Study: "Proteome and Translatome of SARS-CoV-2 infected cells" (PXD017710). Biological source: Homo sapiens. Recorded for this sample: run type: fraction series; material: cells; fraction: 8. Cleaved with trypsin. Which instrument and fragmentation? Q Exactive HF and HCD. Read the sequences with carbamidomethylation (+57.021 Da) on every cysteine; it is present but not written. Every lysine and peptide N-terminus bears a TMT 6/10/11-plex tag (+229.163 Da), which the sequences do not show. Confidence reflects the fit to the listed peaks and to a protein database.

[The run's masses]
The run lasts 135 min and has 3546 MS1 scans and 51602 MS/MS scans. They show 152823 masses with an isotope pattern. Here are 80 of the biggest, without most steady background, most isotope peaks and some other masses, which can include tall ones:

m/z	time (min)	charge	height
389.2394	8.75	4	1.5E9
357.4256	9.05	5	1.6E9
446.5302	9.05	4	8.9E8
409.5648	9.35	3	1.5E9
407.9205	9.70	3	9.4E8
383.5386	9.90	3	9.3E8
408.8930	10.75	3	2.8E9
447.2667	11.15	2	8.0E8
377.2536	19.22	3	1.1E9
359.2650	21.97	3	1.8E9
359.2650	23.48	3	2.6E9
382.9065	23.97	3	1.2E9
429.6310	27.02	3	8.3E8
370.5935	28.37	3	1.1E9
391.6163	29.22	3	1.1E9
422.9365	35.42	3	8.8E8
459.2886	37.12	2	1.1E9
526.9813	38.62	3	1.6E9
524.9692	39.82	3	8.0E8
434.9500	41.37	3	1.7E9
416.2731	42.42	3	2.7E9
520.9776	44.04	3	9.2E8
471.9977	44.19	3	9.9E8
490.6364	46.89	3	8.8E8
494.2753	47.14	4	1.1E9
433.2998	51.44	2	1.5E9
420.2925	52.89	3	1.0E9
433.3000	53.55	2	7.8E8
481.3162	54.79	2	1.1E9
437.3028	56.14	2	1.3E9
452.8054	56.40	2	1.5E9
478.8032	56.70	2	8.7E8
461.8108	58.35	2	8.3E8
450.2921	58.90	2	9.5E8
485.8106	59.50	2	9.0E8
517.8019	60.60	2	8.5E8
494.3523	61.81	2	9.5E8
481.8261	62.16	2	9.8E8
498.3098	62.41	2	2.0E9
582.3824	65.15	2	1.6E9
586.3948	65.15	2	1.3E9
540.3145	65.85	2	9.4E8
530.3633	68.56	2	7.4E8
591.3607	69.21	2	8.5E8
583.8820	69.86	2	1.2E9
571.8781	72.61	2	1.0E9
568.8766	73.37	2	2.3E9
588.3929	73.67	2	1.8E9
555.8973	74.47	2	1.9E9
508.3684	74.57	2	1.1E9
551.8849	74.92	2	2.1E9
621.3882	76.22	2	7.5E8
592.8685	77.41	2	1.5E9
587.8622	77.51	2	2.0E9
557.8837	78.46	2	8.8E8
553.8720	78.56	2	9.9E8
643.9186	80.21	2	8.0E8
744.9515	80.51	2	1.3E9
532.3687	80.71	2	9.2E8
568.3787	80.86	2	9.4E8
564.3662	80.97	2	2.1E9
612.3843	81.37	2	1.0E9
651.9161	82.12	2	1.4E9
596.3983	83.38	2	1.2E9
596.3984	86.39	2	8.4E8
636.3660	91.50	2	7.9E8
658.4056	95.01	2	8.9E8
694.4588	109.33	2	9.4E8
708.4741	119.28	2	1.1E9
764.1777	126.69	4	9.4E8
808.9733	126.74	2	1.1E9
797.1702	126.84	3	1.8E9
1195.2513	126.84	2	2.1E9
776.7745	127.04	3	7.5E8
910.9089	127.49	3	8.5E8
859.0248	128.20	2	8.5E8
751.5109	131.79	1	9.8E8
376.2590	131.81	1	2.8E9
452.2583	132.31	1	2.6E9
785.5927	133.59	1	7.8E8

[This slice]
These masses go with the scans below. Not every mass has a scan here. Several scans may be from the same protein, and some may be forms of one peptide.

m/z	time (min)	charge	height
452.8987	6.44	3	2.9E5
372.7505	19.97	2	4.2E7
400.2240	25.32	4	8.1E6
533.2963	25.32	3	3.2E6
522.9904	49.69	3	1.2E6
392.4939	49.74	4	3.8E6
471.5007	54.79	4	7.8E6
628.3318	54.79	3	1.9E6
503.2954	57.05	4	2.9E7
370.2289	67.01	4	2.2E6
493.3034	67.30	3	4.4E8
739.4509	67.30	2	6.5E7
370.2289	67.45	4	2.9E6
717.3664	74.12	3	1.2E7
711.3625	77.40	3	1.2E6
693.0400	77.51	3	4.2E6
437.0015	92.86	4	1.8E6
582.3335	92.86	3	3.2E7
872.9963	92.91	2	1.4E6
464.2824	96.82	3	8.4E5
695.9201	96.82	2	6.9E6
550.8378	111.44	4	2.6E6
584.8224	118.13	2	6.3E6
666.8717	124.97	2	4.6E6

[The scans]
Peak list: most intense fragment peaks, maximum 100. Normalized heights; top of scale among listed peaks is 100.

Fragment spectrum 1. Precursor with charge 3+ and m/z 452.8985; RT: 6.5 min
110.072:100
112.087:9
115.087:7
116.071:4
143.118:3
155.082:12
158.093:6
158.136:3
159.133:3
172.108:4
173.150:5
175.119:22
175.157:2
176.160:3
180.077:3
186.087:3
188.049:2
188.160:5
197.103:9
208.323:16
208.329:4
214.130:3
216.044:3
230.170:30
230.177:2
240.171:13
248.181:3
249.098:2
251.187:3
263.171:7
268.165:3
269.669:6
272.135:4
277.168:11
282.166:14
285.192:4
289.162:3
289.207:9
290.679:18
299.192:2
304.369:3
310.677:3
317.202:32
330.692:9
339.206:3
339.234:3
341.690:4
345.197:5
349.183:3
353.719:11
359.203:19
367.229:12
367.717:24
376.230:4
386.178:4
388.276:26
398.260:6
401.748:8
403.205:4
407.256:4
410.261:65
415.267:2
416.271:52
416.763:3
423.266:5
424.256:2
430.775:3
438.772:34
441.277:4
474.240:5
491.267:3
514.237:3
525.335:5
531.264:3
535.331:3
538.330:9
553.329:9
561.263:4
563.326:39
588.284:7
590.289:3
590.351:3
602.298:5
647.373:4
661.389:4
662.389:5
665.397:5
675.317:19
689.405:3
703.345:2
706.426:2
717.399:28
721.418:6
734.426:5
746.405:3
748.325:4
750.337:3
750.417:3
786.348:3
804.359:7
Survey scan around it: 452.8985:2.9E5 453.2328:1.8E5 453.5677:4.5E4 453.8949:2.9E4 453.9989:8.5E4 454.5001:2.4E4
Match: SVHESGQNNR - 0.99
Protein: Neurabin-1 (PPP1R9A, Q9ULJ8)
Fragment annotation: 175.119 (y1) | 289.162 (y2) | 403.205 (y3) | 531.264 (y4) | 588.284 (y5) | 675.317 (y6) | 804.359 (y7) | 317.202 (b1) | 416.271 (b2) | 553.329 (b3) | 277.168 (b3 2+) | 341.690 (b4 2+) | 158.093 (y1-NH3) | 272.135 (y2-NH3) | 386.178 (y3-NH3) | 514.237 (y4-NH3) | 786.348 (y7-H2O) | 398.260 (b2-H2O) | 268.165 (b3-H2O 2+) | 289.207 (a1) | 388.276 (a2) | 525.335 (a3) | 110.072 (immonium H) | 112.087 (immonium R-NH3) | 230.170 (cleaved tag)

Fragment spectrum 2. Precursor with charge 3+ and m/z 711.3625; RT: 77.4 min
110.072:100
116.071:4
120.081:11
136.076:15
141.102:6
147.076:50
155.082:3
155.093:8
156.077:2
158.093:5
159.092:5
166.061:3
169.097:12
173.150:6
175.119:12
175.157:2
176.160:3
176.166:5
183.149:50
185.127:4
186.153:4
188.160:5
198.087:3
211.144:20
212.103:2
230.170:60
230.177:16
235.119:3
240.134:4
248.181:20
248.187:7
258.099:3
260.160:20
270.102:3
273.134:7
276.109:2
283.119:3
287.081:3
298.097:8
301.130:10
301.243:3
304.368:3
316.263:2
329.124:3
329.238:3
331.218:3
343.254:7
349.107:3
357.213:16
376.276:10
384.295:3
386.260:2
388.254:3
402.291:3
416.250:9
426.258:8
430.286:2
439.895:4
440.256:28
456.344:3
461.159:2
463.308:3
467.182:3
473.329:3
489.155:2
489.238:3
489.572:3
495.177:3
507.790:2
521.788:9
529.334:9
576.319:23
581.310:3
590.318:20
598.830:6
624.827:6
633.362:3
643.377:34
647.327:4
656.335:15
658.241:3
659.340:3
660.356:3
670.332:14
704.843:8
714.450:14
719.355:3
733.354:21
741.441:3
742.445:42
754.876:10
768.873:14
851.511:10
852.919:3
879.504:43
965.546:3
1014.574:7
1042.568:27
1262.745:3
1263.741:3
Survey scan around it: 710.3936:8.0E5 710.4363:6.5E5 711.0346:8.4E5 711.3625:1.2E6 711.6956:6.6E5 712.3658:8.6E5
Match: WLNVHYHCS[Dehydrated]GAPAAPLQ - 0.90
Protein: Calcium/calmodulin-dependent protein kinase type II subunit gamma (CAMK2G, Q13555)
Fragment annotation: 147.076 (y1) | 260.160 (y2) | 357.213 (y3) | 416.250 (b1) | 529.334 (b2) | 643.377 (b3) | 742.445 (b4) | 879.504 (b5) | 440.256 (b5 2+) | 1042.568 (b6) | 521.788 (b6 2+) | 590.318 (b7 2+) | 670.332 (b8 2+) | 704.843 (b9 2+) | 733.354 (b10 2+) | 768.873 (b11 2+) | 852.919 (b13 2+) | 581.310 (b7-H2O 2+) | 388.254 (a1) | 714.450 (a4) | 851.511 (a5) | 1014.574 (a6) | 141.102 (internal-AP-CO) | 169.097 (internal-AP) | 183.149 (internal-PL-CO) | 198.087 (internal-S[Dehydrated]GA) | 211.144 (internal-PL) | 240.134 (internal-APA) | 270.102 (internal-HC-CO) | 273.134 (internal-HY-CO) | 287.081 (internal-CS[Dehydrated]G) | 298.097 (internal-HC) | 301.130 (internal-HY) | 461.159 (internal-YHC) | 110.072 (immonium H) | 136.076 (immonium Y) | 159.092 (immonium W) | 230.170 (cleaved tag)

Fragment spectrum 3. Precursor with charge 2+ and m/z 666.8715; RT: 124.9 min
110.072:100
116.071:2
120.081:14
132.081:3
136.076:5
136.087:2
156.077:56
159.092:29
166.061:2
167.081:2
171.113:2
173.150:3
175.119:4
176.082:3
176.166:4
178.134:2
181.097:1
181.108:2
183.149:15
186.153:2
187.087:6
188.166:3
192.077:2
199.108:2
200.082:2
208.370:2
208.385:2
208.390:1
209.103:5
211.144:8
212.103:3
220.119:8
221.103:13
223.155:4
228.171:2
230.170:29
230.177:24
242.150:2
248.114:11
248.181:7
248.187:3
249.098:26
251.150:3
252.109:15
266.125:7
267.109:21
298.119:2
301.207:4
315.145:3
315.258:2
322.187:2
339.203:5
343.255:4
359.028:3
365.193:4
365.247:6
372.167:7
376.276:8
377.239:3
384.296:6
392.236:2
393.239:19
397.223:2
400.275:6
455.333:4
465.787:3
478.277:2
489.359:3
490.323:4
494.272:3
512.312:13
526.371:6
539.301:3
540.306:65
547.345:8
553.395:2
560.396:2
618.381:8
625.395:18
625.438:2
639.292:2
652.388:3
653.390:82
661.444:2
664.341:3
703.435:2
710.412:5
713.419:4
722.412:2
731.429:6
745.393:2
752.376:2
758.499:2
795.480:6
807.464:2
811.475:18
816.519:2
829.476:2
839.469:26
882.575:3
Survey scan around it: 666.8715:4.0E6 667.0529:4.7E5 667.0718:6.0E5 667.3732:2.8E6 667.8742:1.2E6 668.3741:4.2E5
Match: YFLWPLQH - 0.95
Protein: Ribosyldihydronicotinamide dehydrogenase [quinone] (NQO2, P16083)
Fragment annotation: 156.077 (y1) | 397.223 (y3) | 494.272 (y4) | 393.239 (b1) | 540.306 (b2) | 653.390 (b3) | 839.469 (b4) | 266.125 (y2-H2O) | 267.109 (y2-NH3) | 365.247 (a1) | 512.312 (a2) | 625.395 (a3) | 811.475 (a4) | 183.149 (internal-PL-CO) | 211.144 (internal-PL) | 242.150 (internal-LQ) | 339.203 (internal-PLQ) | 110.072 (immonium H) | 120.081 (immonium F) | 136.076 (immonium Y) | 159.092 (immonium W) | 230.170 (cleaved tag)

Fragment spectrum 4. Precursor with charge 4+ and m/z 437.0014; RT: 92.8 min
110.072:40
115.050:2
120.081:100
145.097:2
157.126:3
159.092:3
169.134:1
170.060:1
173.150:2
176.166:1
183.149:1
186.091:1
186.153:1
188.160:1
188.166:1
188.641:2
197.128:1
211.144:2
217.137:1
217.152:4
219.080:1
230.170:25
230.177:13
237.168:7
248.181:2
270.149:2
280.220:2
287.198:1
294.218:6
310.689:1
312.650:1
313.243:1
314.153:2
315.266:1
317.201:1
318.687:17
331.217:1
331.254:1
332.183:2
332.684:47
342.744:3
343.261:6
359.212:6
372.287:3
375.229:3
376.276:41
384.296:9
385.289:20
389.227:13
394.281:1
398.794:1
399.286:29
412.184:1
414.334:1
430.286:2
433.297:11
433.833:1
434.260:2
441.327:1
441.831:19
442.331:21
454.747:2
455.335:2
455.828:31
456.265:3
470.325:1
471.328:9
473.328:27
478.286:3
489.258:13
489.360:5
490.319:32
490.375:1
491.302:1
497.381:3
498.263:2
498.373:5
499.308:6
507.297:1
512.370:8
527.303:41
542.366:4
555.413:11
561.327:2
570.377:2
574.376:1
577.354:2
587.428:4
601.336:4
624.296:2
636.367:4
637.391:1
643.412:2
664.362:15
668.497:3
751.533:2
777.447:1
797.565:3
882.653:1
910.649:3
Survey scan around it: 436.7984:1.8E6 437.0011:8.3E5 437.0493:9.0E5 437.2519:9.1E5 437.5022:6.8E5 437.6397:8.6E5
Match: EPAHLMSLFGGK - 0.99
Protein: Gelsolin (GSN, P06396)
Fragment annotation: 376.276 (y1) | 188.641 (y1 2+) | 433.297 (y2) | 217.152 (y2 2+) | 490.319 (y3) | 637.391 (y4) | 359.212 (b1) | 456.265 (b2) | 527.303 (b3) | 664.362 (b4) | 332.684 (b4 2+) | 777.447 (b5) | 389.227 (b5 2+) | 454.747 (b6 2+) | 498.263 (b7 2+) | 601.336 (y9-NH3 2+) | 489.258 (b7-H2O 2+) | 331.217 (a1) | 499.308 (a3) | 636.367 (a4) | 115.050 (internal-GG) | 219.080 (internal-MS) | 110.072 (immonium H) | 120.081 (immonium F) | 230.170 (cleaved tag)

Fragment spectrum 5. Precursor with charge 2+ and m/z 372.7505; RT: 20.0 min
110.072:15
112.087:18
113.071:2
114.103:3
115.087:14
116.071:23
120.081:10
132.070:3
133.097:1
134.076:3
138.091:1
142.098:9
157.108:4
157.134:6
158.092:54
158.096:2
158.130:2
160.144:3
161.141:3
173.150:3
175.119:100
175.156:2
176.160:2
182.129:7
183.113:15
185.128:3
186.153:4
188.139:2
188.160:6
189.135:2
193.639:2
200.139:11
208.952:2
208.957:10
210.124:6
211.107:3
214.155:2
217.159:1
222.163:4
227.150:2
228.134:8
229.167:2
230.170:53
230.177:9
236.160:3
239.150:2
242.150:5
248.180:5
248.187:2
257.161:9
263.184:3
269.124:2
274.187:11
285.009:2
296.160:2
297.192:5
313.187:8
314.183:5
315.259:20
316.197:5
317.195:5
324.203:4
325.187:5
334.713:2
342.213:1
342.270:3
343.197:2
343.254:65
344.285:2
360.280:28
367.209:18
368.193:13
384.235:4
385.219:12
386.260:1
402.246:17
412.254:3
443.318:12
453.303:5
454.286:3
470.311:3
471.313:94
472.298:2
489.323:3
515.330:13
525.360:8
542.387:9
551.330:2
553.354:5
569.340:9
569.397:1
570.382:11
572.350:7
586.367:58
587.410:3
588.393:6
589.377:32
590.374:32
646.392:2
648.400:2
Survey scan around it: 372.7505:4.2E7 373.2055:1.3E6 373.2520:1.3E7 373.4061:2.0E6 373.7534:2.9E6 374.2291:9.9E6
Match: none found

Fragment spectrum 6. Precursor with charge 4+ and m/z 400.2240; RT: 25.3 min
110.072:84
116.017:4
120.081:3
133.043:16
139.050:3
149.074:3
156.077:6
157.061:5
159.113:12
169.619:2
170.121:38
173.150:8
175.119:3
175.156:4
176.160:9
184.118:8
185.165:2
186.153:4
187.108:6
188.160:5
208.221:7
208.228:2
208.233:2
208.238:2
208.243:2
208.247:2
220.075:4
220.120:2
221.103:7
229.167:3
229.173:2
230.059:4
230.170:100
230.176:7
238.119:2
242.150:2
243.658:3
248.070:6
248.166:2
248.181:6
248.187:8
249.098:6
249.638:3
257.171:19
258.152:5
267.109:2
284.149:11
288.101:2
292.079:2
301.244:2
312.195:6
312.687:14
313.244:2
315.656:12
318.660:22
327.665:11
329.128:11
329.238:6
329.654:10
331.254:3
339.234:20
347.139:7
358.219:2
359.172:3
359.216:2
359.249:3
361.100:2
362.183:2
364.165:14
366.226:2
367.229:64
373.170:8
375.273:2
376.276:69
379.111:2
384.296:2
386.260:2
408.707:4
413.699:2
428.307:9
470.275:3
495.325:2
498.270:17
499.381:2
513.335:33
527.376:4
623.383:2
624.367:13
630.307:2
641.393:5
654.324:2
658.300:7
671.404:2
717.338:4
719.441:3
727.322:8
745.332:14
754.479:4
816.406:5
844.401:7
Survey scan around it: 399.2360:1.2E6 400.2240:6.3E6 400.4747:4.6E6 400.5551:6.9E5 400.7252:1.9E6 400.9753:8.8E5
Match: HMCSVLQHK - 0.99
Protein: Leucine-rich repeat flightless-interacting protein 2 (LRRFIP2, Q9Y608)
Fragment annotation: 376.276 (y1) | 513.335 (y2) | 257.171 (y2 2+) | 641.393 (y3) | 754.479 (y4) | 367.229 (b1) | 184.118 (b1 2+) | 498.270 (b2) | 249.638 (b2 2+) | 658.300 (b3) | 329.654 (b3 2+) | 745.332 (b4) | 373.170 (b4 2+) | 844.401 (b5) | 359.249 (y1-NH3) | 495.325 (y2-H2O) | 623.383 (y3-H2O) | 624.367 (y3-NH3) | 312.687 (y3-NH3 2+) | 727.322 (b4-H2O) | 364.165 (b4-H2O 2+) | 413.699 (b5-H2O 2+) | 339.234 (a1) | 470.275 (a2) | 630.307 (a3) | 717.338 (a4) | 816.406 (a5) | 159.113 (internal-SV-CO) | 187.108 (internal-SV) | 220.075 (internal-CS-CO) | 230.059 (internal-CS-H2O) | 242.150 (internal-LQ) | 248.070 (internal-CS) | 292.079 (internal-MC) | 329.128 (internal-CSV-H2O) | 347.139 (internal-CSV) | 361.100 (internal-MCS-H2O) | 379.111 (internal-MCS) | 110.072 (immonium H) | 133.043 (immonium C(cam)) | 230.170 (cleaved tag)

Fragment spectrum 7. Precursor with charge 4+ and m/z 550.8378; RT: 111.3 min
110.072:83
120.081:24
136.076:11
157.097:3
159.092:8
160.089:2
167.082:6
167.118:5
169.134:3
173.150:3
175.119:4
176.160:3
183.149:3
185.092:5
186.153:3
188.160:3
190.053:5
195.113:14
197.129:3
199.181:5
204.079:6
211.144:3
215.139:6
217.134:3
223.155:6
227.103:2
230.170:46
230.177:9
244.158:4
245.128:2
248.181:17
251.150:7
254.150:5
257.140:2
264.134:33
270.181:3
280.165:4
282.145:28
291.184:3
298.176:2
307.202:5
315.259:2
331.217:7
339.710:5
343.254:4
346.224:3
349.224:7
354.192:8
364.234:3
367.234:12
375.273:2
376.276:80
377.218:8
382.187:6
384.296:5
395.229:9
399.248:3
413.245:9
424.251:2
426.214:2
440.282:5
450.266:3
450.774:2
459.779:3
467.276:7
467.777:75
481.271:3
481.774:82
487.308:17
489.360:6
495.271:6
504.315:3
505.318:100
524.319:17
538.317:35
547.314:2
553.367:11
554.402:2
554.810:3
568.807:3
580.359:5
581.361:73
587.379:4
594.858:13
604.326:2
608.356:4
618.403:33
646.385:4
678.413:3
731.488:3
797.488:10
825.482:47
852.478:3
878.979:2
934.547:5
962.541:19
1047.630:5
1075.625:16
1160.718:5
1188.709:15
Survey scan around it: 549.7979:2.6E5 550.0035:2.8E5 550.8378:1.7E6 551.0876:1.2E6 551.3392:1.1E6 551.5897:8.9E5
Match: THLPFHLLPPSLLEK - 0.99
Protein: Sulfotransferase 1C4 (SULT1C4, O75897)
Fragment annotation: 376.276 (y1) | 505.318 (y2) | 618.403 (y3) | 731.488 (y4) | 331.217 (b1) | 581.361 (b3) | 291.184 (b3 2+) | 678.413 (b4) | 339.710 (b4 2+) | 825.482 (b5) | 413.245 (b5 2+) | 962.541 (b6) | 481.774 (b6 2+) | 1075.625 (b7) | 538.317 (b7 2+) | 1188.709 (b8) | 594.858 (b8 2+) | 487.308 (y2-H2O) | 244.158 (y2-H2O 2+) | 450.266 (b2-H2O) | 440.282 (a2) | 553.367 (a3) | 797.488 (a5) | 934.547 (a6) | 1047.630 (a7) | 1160.718 (a8) | 157.097 (internal-PS-CO) | 167.082 (internal-PS-H2O) | 167.118 (internal-PP-CO) | 183.149 (internal-LP-CO) | 185.092 (internal-PS) | 195.113 (internal-PP) | 211.144 (internal-LP) | 217.134 (internal-PF-CO) | 223.155 (internal-HL-CO) | 245.128 (internal-PF) | 251.150 (internal-HL) | 264.134 (internal-PPS-H2O) | 280.165 (internal-PSL-H2O) | 282.145 (internal-PPS) | 298.176 (internal-PSL) | 364.234 (internal-HLL) | 382.187 (internal-PFH) | 395.229 (internal-LPPS) | 495.271 (internal-HLPF) | 608.356 (internal-PFHLL) | 110.072 (immonium H) | 120.081 (immonium F) | 230.170 (cleaved tag)

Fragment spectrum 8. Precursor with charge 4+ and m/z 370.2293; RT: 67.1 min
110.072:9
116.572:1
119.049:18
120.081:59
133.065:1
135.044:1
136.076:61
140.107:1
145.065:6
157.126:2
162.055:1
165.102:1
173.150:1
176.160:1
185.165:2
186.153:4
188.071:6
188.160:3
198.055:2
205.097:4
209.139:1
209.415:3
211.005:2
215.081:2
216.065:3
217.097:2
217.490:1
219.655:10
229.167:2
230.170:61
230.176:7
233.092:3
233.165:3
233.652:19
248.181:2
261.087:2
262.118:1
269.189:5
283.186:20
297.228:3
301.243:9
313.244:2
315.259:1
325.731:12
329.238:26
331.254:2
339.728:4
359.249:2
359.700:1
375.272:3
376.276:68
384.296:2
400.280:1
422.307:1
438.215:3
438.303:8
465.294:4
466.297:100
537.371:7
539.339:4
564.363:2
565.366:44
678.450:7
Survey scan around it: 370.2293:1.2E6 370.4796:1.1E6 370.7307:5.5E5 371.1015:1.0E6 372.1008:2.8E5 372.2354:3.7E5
Match: VHVIFNYK - 0.99
Protein: Calreticulin (CALR, P27797)
Fragment annotation: 376.276 (y1) | 539.339 (y2) | 329.238 (b1) | 466.297 (b2) | 233.652 (b2 2+) | 565.366 (b3) | 283.186 (b3 2+) | 678.450 (b4) | 339.728 (b4 2+) | 359.249 (y1-NH3) | 301.243 (a1) | 438.303 (a2) | 537.371 (a3) | 262.118 (internal-FN) | 110.072 (immonium H) | 120.081 (immonium F) | 136.076 (immonium Y) | 230.170 (cleaved tag)

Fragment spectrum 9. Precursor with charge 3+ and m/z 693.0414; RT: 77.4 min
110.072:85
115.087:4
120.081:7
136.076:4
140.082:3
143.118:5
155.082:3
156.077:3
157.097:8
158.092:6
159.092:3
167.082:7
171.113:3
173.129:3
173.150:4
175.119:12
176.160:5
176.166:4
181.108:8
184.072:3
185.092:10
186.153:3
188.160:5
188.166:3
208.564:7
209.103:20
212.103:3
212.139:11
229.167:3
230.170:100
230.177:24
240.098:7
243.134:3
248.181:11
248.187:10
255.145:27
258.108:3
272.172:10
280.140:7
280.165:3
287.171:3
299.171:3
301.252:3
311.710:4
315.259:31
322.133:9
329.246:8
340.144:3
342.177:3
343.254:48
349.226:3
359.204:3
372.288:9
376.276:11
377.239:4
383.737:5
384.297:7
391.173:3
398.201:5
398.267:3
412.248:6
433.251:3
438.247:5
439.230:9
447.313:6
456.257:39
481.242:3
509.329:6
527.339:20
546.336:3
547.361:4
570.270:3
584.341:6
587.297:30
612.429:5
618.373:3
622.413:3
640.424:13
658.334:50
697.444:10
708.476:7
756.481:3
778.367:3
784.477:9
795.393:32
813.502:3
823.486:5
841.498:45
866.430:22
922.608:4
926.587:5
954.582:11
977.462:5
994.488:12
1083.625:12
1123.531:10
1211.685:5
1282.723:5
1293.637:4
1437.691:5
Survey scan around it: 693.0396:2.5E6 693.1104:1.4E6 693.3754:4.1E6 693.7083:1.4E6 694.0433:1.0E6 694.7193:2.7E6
Match: IPSLGSGLEQAHAMPSPR - 0.99
Protein: Sulfotransferase 1C4 (SULT1C4, O75897)
Fragment annotation: 175.119 (y1) | 272.172 (y2) | 359.204 (y3) | 456.257 (y4) | 587.297 (y5) | 658.334 (y6) | 795.393 (y7) | 398.201 (y7 2+) | 866.430 (y8) | 994.488 (y9) | 1123.531 (y10) | 1293.637 (y12) | 1437.691 (y14) | 343.254 (b1) | 527.339 (b3) | 640.424 (b4) | 697.444 (b5) | 784.477 (b6) | 841.498 (b7) | 954.582 (b8) | 1083.625 (b9) | 1211.685 (b10) | 1282.723 (b11) | 158.092 (y1-NH3) | 255.145 (y2-NH3) | 342.177 (y3-NH3) | 438.247 (y4-H2O) | 439.230 (y4-NH3) | 570.270 (y5-NH3) | 778.367 (y7-NH3) | 977.462 (y9-NH3) | 509.329 (b3-H2O) | 622.413 (b4-H2O) | 823.486 (b7-H2O) | 315.259 (a1) | 612.429 (a4) | 756.481 (a6) | 813.502 (a7) | 926.587 (a8) | 143.118 (internal-LG-CO) | 157.097 (internal-PS-CO) | 167.082 (internal-PS-H2O) | 171.113 (internal-LG) | 181.108 (internal-AH-CO) | 185.092 (internal-PS) | 209.103 (internal-AH) | 240.098 (internal-EQ-H2O) | 243.134 (internal-LE) | 258.108 (internal-EQ) | 280.140 (internal-AHA) | 340.144 (internal-HAM) | 110.072 (immonium H) | 230.170 (cleaved tag)

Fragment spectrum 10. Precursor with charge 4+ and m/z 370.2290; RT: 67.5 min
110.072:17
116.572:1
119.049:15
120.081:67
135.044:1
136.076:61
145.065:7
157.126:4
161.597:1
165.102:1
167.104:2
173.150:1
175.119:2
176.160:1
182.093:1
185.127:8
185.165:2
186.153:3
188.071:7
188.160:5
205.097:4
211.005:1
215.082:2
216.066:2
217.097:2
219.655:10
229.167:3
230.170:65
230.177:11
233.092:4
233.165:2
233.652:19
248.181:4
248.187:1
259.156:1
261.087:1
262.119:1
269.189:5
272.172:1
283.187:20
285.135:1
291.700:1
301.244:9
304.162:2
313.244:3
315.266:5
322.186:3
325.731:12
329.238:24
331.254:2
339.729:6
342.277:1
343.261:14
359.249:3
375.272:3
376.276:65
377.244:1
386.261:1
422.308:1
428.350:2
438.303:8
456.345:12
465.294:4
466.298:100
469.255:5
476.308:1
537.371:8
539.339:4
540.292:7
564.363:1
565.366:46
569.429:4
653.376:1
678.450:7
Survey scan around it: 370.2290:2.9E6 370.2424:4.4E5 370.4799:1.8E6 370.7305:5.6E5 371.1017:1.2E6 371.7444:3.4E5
Same precursor as scan 8 and at about the same time. The peaks in common include scan 8's b2, b2 2+, b3, b3 2+, b4, b4 2+, y1 and y2.
Match: VHVIFNYK - 0.99
Protein: Calreticulin (CALR, P27797)
Fragment annotation: 376.276 (y1) | 539.339 (y2) | 653.376 (y3) | 329.238 (b1) | 466.298 (b2) | 233.652 (b2 2+) | 565.366 (b3) | 283.187 (b3 2+) | 678.450 (b4) | 339.729 (b4 2+) | 359.249 (y1-NH3) | 301.244 (a1) | 438.303 (a2) | 537.371 (a3) | 262.119 (internal-FN) | 110.072 (immonium H) | 120.081 (immonium F) | 136.076 (immonium Y) | 230.170 (cleaved tag)

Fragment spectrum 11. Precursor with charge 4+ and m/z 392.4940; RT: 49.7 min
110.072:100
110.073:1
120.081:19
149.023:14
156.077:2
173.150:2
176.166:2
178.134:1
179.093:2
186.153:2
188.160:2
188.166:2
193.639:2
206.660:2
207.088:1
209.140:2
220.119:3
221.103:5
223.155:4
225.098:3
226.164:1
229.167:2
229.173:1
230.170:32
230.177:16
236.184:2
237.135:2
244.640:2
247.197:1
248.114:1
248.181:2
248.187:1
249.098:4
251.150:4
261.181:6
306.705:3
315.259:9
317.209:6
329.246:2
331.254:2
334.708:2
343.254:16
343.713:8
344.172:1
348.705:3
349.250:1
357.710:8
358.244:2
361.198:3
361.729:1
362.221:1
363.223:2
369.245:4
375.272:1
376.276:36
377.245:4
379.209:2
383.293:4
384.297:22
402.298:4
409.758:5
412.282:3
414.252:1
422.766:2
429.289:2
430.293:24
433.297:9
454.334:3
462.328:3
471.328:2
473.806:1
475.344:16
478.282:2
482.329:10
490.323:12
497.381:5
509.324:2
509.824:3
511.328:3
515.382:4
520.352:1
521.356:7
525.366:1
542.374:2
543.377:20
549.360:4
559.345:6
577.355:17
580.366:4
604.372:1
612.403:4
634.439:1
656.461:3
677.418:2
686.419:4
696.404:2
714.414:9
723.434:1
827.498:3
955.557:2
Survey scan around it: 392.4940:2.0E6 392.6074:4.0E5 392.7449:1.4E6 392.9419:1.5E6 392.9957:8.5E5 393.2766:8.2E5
Match: IFSHLQHVK - 0.99
Protein: Carbonic anhydrase 12 (CA12, O43570)
Fragment annotation: 376.276 (y1) | 475.344 (y2) | 612.403 (y3) | 306.705 (y3 2+) | 343.254 (b1) | 490.323 (b2) | 577.355 (b3) | 714.414 (b4) | 357.710 (b4 2+) | 827.498 (b5) | 414.252 (b5 2+) | 955.557 (b6) | 478.282 (b6 2+) | 723.434 (y4-NH3) | 362.221 (y4-NH3 2+) | 559.345 (b3-H2O) | 696.404 (b4-H2O) | 348.705 (b4-H2O 2+) | 315.259 (a1) | 462.328 (a2) | 549.360 (a3) | 686.419 (a4) | 207.088 (internal-SH-H2O) | 209.140 (internal-HV-CO) | 223.155 (internal-HL-CO) | 225.098 (internal-SH) | 237.135 (internal-HV) | 251.150 (internal-HL) | 379.209 (internal-HLQ) | 110.072 (immonium H) | 120.081 (immonium F) | 230.170 (cleaved tag)

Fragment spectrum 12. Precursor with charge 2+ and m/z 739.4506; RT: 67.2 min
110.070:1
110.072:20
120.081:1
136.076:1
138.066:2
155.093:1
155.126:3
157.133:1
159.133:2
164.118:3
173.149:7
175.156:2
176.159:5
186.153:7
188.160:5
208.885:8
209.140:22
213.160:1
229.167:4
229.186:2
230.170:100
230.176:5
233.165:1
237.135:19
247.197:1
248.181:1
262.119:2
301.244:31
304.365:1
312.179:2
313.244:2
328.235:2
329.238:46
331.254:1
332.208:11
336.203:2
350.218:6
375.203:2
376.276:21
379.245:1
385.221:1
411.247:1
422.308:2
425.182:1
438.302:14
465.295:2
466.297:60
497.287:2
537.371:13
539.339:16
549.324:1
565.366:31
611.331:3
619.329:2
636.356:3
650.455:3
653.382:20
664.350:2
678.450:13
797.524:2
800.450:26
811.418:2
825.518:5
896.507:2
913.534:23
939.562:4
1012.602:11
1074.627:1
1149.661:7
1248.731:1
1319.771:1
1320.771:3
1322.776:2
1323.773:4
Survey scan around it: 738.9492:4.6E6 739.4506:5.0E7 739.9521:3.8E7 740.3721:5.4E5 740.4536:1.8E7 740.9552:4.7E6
Same neutral mass as scan 10, in a different charge state and at about the same time. The peaks in common include scan 10's b1, b2, b3, b4, y1, y2 and y3.
Match: VHVIFNYK - 0.99
Protein: Calreticulin (CALR, P27797)
Fragment annotation: 376.276 (y1) | 539.339 (y2) | 653.382 (y3) | 800.450 (y4) | 913.534 (y5) | 1012.602 (y6) | 1149.661 (y7) | 329.238 (b1) | 466.297 (b2) | 565.366 (b3) | 678.450 (b4) | 825.518 (b5) | 939.562 (b6) | 636.356 (y3-NH3) | 896.507 (y5-NH3) | 301.244 (a1) | 438.302 (a2) | 537.371 (a3) | 650.455 (a4) | 797.524 (a5) | 209.140 (internal-HV-CO) | 213.160 (internal-VI) | 237.135 (internal-HV) | 262.119 (internal-FN) | 350.218 (internal-HVI) | 375.203 (internal-IFN) | 425.182 (internal-FNY) | 497.287 (internal-HVIF) | 110.072 (immonium H) | 120.081 (immonium F) | 136.076 (immonium Y) | 230.170 (cleaved tag)

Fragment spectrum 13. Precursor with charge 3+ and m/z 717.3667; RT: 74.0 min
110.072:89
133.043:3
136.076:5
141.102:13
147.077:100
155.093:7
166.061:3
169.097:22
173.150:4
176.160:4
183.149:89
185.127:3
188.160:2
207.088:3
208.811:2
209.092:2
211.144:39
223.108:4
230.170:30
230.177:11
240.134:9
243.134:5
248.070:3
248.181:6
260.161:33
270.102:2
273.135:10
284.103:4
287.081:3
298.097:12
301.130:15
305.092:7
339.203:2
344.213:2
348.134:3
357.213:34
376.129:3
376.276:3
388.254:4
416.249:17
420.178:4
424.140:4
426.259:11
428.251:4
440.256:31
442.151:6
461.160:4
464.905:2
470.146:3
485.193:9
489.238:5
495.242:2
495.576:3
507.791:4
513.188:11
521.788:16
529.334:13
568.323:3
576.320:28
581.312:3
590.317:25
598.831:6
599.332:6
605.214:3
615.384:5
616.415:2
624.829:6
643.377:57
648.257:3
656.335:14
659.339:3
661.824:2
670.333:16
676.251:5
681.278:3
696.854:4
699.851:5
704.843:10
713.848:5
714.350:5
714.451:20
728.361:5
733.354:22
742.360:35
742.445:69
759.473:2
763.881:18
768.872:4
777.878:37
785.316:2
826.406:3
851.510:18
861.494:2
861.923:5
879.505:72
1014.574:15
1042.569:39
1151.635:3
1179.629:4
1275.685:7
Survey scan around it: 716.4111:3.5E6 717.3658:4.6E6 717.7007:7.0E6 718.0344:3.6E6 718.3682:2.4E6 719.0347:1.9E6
Compared with scan 2, this peptide measures about 18.01 Da heavier. The peaks in common include scan 2's b5 2+, b6, b6 2+, b7 2+, b8 2+, y1, y2 and y3. Shifted by that mass, divided by the ion's charge: scan 2's b9 2+ to 713.848, b10 2+ to 742.360, b11 2+ to 777.878, b13 2+ to 861.923.
Match: WLNVHYHCSGAPAAPLQ - 0.99
Protein: Calcium/calmodulin-dependent protein kinase type II subunit gamma (CAMK2G, Q13555)
Fragment annotation: 147.077 (y1) | 260.161 (y2) | 357.213 (y3) | 428.251 (y4) | 416.249 (b1) | 529.334 (b2) | 643.377 (b3) | 742.445 (b4) | 879.505 (b5) | 440.256 (b5 2+) | 1042.569 (b6) | 521.788 (b6 2+) | 1179.629 (b7) | 590.317 (b7 2+) | 670.333 (b8 2+) | 713.848 (b9 2+) | 742.360 (b10 2+) | 777.878 (b11 2+) | 826.406 (b12 2+) | 861.923 (b13 2+) | 243.134 (y2-NH3) | 339.203 (y3-H2O) | 861.494 (b5-H2O) | 581.312 (b7-H2O 2+) | 661.824 (b8-NH3 2+) | 704.843 (b9-H2O 2+) | 733.354 (b10-H2O 2+) | 768.872 (b11-H2O 2+) | 388.254 (a1) | 615.384 (a3) | 714.451 (a4) | 851.510 (a5) | 1014.574 (a6) | 1151.635 (a7) | 141.102 (internal-AP-CO) | 169.097 (internal-AP) | 183.149 (internal-PL-CO) | 211.144 (internal-PL) | 240.134 (internal-APA) | 248.070 (internal-CS) | 270.102 (internal-HC-CO) | 273.135 (internal-HY-CO) | 287.081 (internal-CSG-H2O) | 298.097 (internal-HC) | 301.130 (internal-HY) | 305.092 (internal-CSG) | 376.129 (internal-CSGA) | 442.151 (internal-HCSG) | 461.160 (internal-YHC) | 110.072 (immonium H) | 133.043 (immonium C(cam)) | 136.076 (immonium Y) | 230.170 (cleaved tag) | 714.350 (b9 2+ iso1)

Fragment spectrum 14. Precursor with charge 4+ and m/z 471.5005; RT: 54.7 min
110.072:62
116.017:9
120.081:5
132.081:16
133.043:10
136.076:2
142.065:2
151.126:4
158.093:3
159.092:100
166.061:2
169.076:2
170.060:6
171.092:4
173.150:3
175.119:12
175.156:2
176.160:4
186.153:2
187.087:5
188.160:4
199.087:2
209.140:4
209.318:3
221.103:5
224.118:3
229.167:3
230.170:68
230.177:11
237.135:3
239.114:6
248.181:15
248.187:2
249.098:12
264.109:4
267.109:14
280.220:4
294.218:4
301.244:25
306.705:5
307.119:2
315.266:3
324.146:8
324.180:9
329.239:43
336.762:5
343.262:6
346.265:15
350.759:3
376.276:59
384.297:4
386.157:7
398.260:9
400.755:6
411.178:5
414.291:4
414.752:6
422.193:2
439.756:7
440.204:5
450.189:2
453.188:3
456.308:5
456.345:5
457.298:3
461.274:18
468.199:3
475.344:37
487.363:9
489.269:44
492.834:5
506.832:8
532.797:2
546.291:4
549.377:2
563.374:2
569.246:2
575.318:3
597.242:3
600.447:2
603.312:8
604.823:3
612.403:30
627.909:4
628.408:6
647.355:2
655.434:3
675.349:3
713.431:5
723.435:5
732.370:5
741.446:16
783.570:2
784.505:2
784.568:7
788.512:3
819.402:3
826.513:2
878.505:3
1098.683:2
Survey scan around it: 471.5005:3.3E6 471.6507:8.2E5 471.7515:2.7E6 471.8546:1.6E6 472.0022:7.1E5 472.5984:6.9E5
Match: VCWGSWHEHVK - 0.99
Protein: Sulfotransferase 1C4 (SULT1C4, O75897)
Fragment annotation: 376.276 (y1) | 475.344 (y2) | 612.403 (y3) | 306.705 (y3 2+) | 741.446 (y4) | 878.505 (y5) | 439.756 (y5 2+) | 532.797 (y6 2+) | 604.823 (y8 2+) | 329.239 (b1) | 489.269 (b2) | 675.349 (b3) | 732.370 (b4) | 819.402 (b5) | 723.435 (y4-H2O) | 301.244 (a1) | 461.274 (a2) | 647.355 (a3) | 209.140 (internal-HV-CO) | 237.135 (internal-HV) | 239.114 (internal-HE-CO) | 249.098 (internal-HE-H2O) | 267.109 (internal-HE) | 324.146 (internal-WH) | 411.178 (internal-SWH) | 453.188 (internal-WHE) | 468.199 (internal-GSWH) | 110.072 (immonium H) | 133.043 (immonium C(cam)) | 159.092 (immonium W) | 230.170 (cleaved tag)

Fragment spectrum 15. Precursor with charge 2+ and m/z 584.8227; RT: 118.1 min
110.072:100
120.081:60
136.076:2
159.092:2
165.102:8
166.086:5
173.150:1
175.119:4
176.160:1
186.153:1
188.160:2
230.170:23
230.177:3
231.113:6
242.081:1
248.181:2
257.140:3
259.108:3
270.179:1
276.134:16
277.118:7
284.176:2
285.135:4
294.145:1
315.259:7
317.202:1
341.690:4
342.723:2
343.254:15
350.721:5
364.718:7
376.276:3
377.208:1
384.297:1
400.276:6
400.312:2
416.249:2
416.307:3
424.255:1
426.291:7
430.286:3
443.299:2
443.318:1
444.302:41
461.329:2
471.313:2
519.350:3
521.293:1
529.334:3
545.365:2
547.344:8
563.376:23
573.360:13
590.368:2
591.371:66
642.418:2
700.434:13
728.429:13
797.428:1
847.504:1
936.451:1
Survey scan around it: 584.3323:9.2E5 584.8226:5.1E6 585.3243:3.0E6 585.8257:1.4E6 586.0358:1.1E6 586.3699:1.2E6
Match: LTFHFQF - 0.98
Protein: Sulfotransferase 1C4 (SULT1C4, O75897)
Fragment annotation: 166.086 (y1) | 294.145 (y2) | 343.254 (b1) | 444.302 (b2) | 591.371 (b3) | 728.429 (b4) | 364.718 (b4 2+) | 276.134 (y2-H2O) | 277.118 (y2-NH3) | 426.291 (b2-H2O) | 573.360 (b3-H2O) | 315.259 (a1) | 416.307 (a2) | 563.376 (a3) | 700.434 (a4) | 257.140 (internal-FH-CO) | 285.135 (internal-FH) | 110.072 (immonium H) | 120.081 (immonium F) | 230.170 (cleaved tag)

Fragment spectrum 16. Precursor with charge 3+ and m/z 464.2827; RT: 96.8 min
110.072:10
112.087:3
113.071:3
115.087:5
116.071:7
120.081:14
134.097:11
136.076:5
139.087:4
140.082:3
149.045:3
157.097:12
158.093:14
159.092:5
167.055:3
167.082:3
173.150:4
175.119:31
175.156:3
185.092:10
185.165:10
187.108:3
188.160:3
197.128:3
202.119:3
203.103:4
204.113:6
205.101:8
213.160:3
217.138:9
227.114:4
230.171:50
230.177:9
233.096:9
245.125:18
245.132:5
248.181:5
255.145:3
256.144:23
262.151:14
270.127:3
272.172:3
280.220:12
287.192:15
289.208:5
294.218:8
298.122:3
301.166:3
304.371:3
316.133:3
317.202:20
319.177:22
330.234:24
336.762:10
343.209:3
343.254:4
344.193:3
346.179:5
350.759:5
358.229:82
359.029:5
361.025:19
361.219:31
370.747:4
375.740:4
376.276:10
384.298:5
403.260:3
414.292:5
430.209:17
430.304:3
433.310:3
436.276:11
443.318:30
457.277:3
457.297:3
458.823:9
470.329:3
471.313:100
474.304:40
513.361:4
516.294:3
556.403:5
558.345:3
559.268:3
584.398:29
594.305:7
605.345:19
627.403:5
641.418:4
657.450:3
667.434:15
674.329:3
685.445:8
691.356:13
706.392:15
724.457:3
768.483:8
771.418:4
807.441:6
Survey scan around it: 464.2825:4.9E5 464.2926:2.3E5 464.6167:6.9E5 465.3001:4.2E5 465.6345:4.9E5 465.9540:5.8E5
Match: GAILTTMLVSR - 0.99
Protein: Calcium/calmodulin-dependent protein kinase type II subunit gamma (CAMK2G, Q13555)
Fragment annotation: 175.119 (y1) | 262.151 (y2) | 361.219 (y3) | 474.304 (y4) | 605.345 (y5) | 706.392 (y6) | 807.441 (y7) | 287.192 (b1) | 358.229 (b2) | 471.313 (b3) | 584.398 (b4) | 685.445 (b5) | 158.093 (y1-NH3) | 245.125 (y2-NH3) | 343.209 (y3-H2O) | 344.193 (y3-NH3) | 457.277 (y4-NH3) | 667.434 (b5-H2O) | 768.483 (b6-H2O) | 330.234 (a2) | 443.318 (a3) | 556.403 (a4) | 657.450 (a5) | 185.092 (internal-TT-H2O) | 185.165 (internal-LV-CO) | 187.108 (internal-VS) | 203.103 (internal-TT) | 205.101 (internal-TM-CO) | 213.160 (internal-LV) | 217.138 (internal-ML-CO) | 233.096 (internal-TM) | 245.132 (internal-ML) | 346.179 (internal-TML) | 112.087 (immonium R-NH3) | 230.171 (cleaved tag)

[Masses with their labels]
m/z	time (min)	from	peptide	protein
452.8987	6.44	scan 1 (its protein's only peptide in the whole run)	SVHESGQNNR	PPP1R9A (rests on one peptide)
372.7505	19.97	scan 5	unknown	-
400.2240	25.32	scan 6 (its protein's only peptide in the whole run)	HMCSVLQHK	LRRFIP2 (rests on one peptide)
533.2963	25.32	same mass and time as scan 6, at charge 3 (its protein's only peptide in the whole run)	HMCSVLQHK	LRRFIP2 (rests on one peptide)
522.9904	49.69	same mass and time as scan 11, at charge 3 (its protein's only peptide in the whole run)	IFSHLQHVK	CA12 (rests on one peptide)
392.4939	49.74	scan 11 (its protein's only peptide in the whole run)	IFSHLQHVK	CA12 (rests on one peptide)
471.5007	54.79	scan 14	VCWGSWHEHVK	SULT1C4
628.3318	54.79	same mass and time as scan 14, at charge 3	VCWGSWHEHVK	SULT1C4
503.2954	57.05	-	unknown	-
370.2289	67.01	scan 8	VHVIFNYK	CALR
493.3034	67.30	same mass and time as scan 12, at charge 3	VHVIFNYK	CALR
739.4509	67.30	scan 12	VHVIFNYK	CALR
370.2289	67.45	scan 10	VHVIFNYK	CALR
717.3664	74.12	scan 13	WLNVHYHCSGAPAAPLQ	CAMK2G
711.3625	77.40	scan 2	WLNVHYHCS[Dehydrated]GAPAAPLQ	CAMK2G
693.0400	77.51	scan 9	IPSLGSGLEQAHAMPSPR	SULT1C4
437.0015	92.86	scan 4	EPAHLMSLFGGK	GSN
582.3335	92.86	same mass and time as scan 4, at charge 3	EPAHLMSLFGGK	GSN
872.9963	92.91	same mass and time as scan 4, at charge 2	EPAHLMSLFGGK	GSN
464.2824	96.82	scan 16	GAILTTMLVSR	CAMK2G
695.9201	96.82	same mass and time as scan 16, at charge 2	GAILTTMLVSR	CAMK2G
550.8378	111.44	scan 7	THLPFHLLPPSLLEK	SULT1C4
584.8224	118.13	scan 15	LTFHFQF	SULT1C4
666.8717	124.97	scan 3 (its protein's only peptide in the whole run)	YFLWPLQH	NQO2 (rests on one peptide)

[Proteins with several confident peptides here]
- Scans 2, 13 and 16: 2 peptides of Calcium/calmodulin-dependent protein kinase type II subunit gamma (CAMK2G, Q13555). These scans cover residues 302-312 and 542-558 of its 558 residues.
- Scans 7, 9, 14 and 15: 4 peptides of Sulfotransferase 1C4 (SULT1C4, O75897). These scans cover residues 93-110, 114-128, 174-184 and 296-302 of its 302 residues.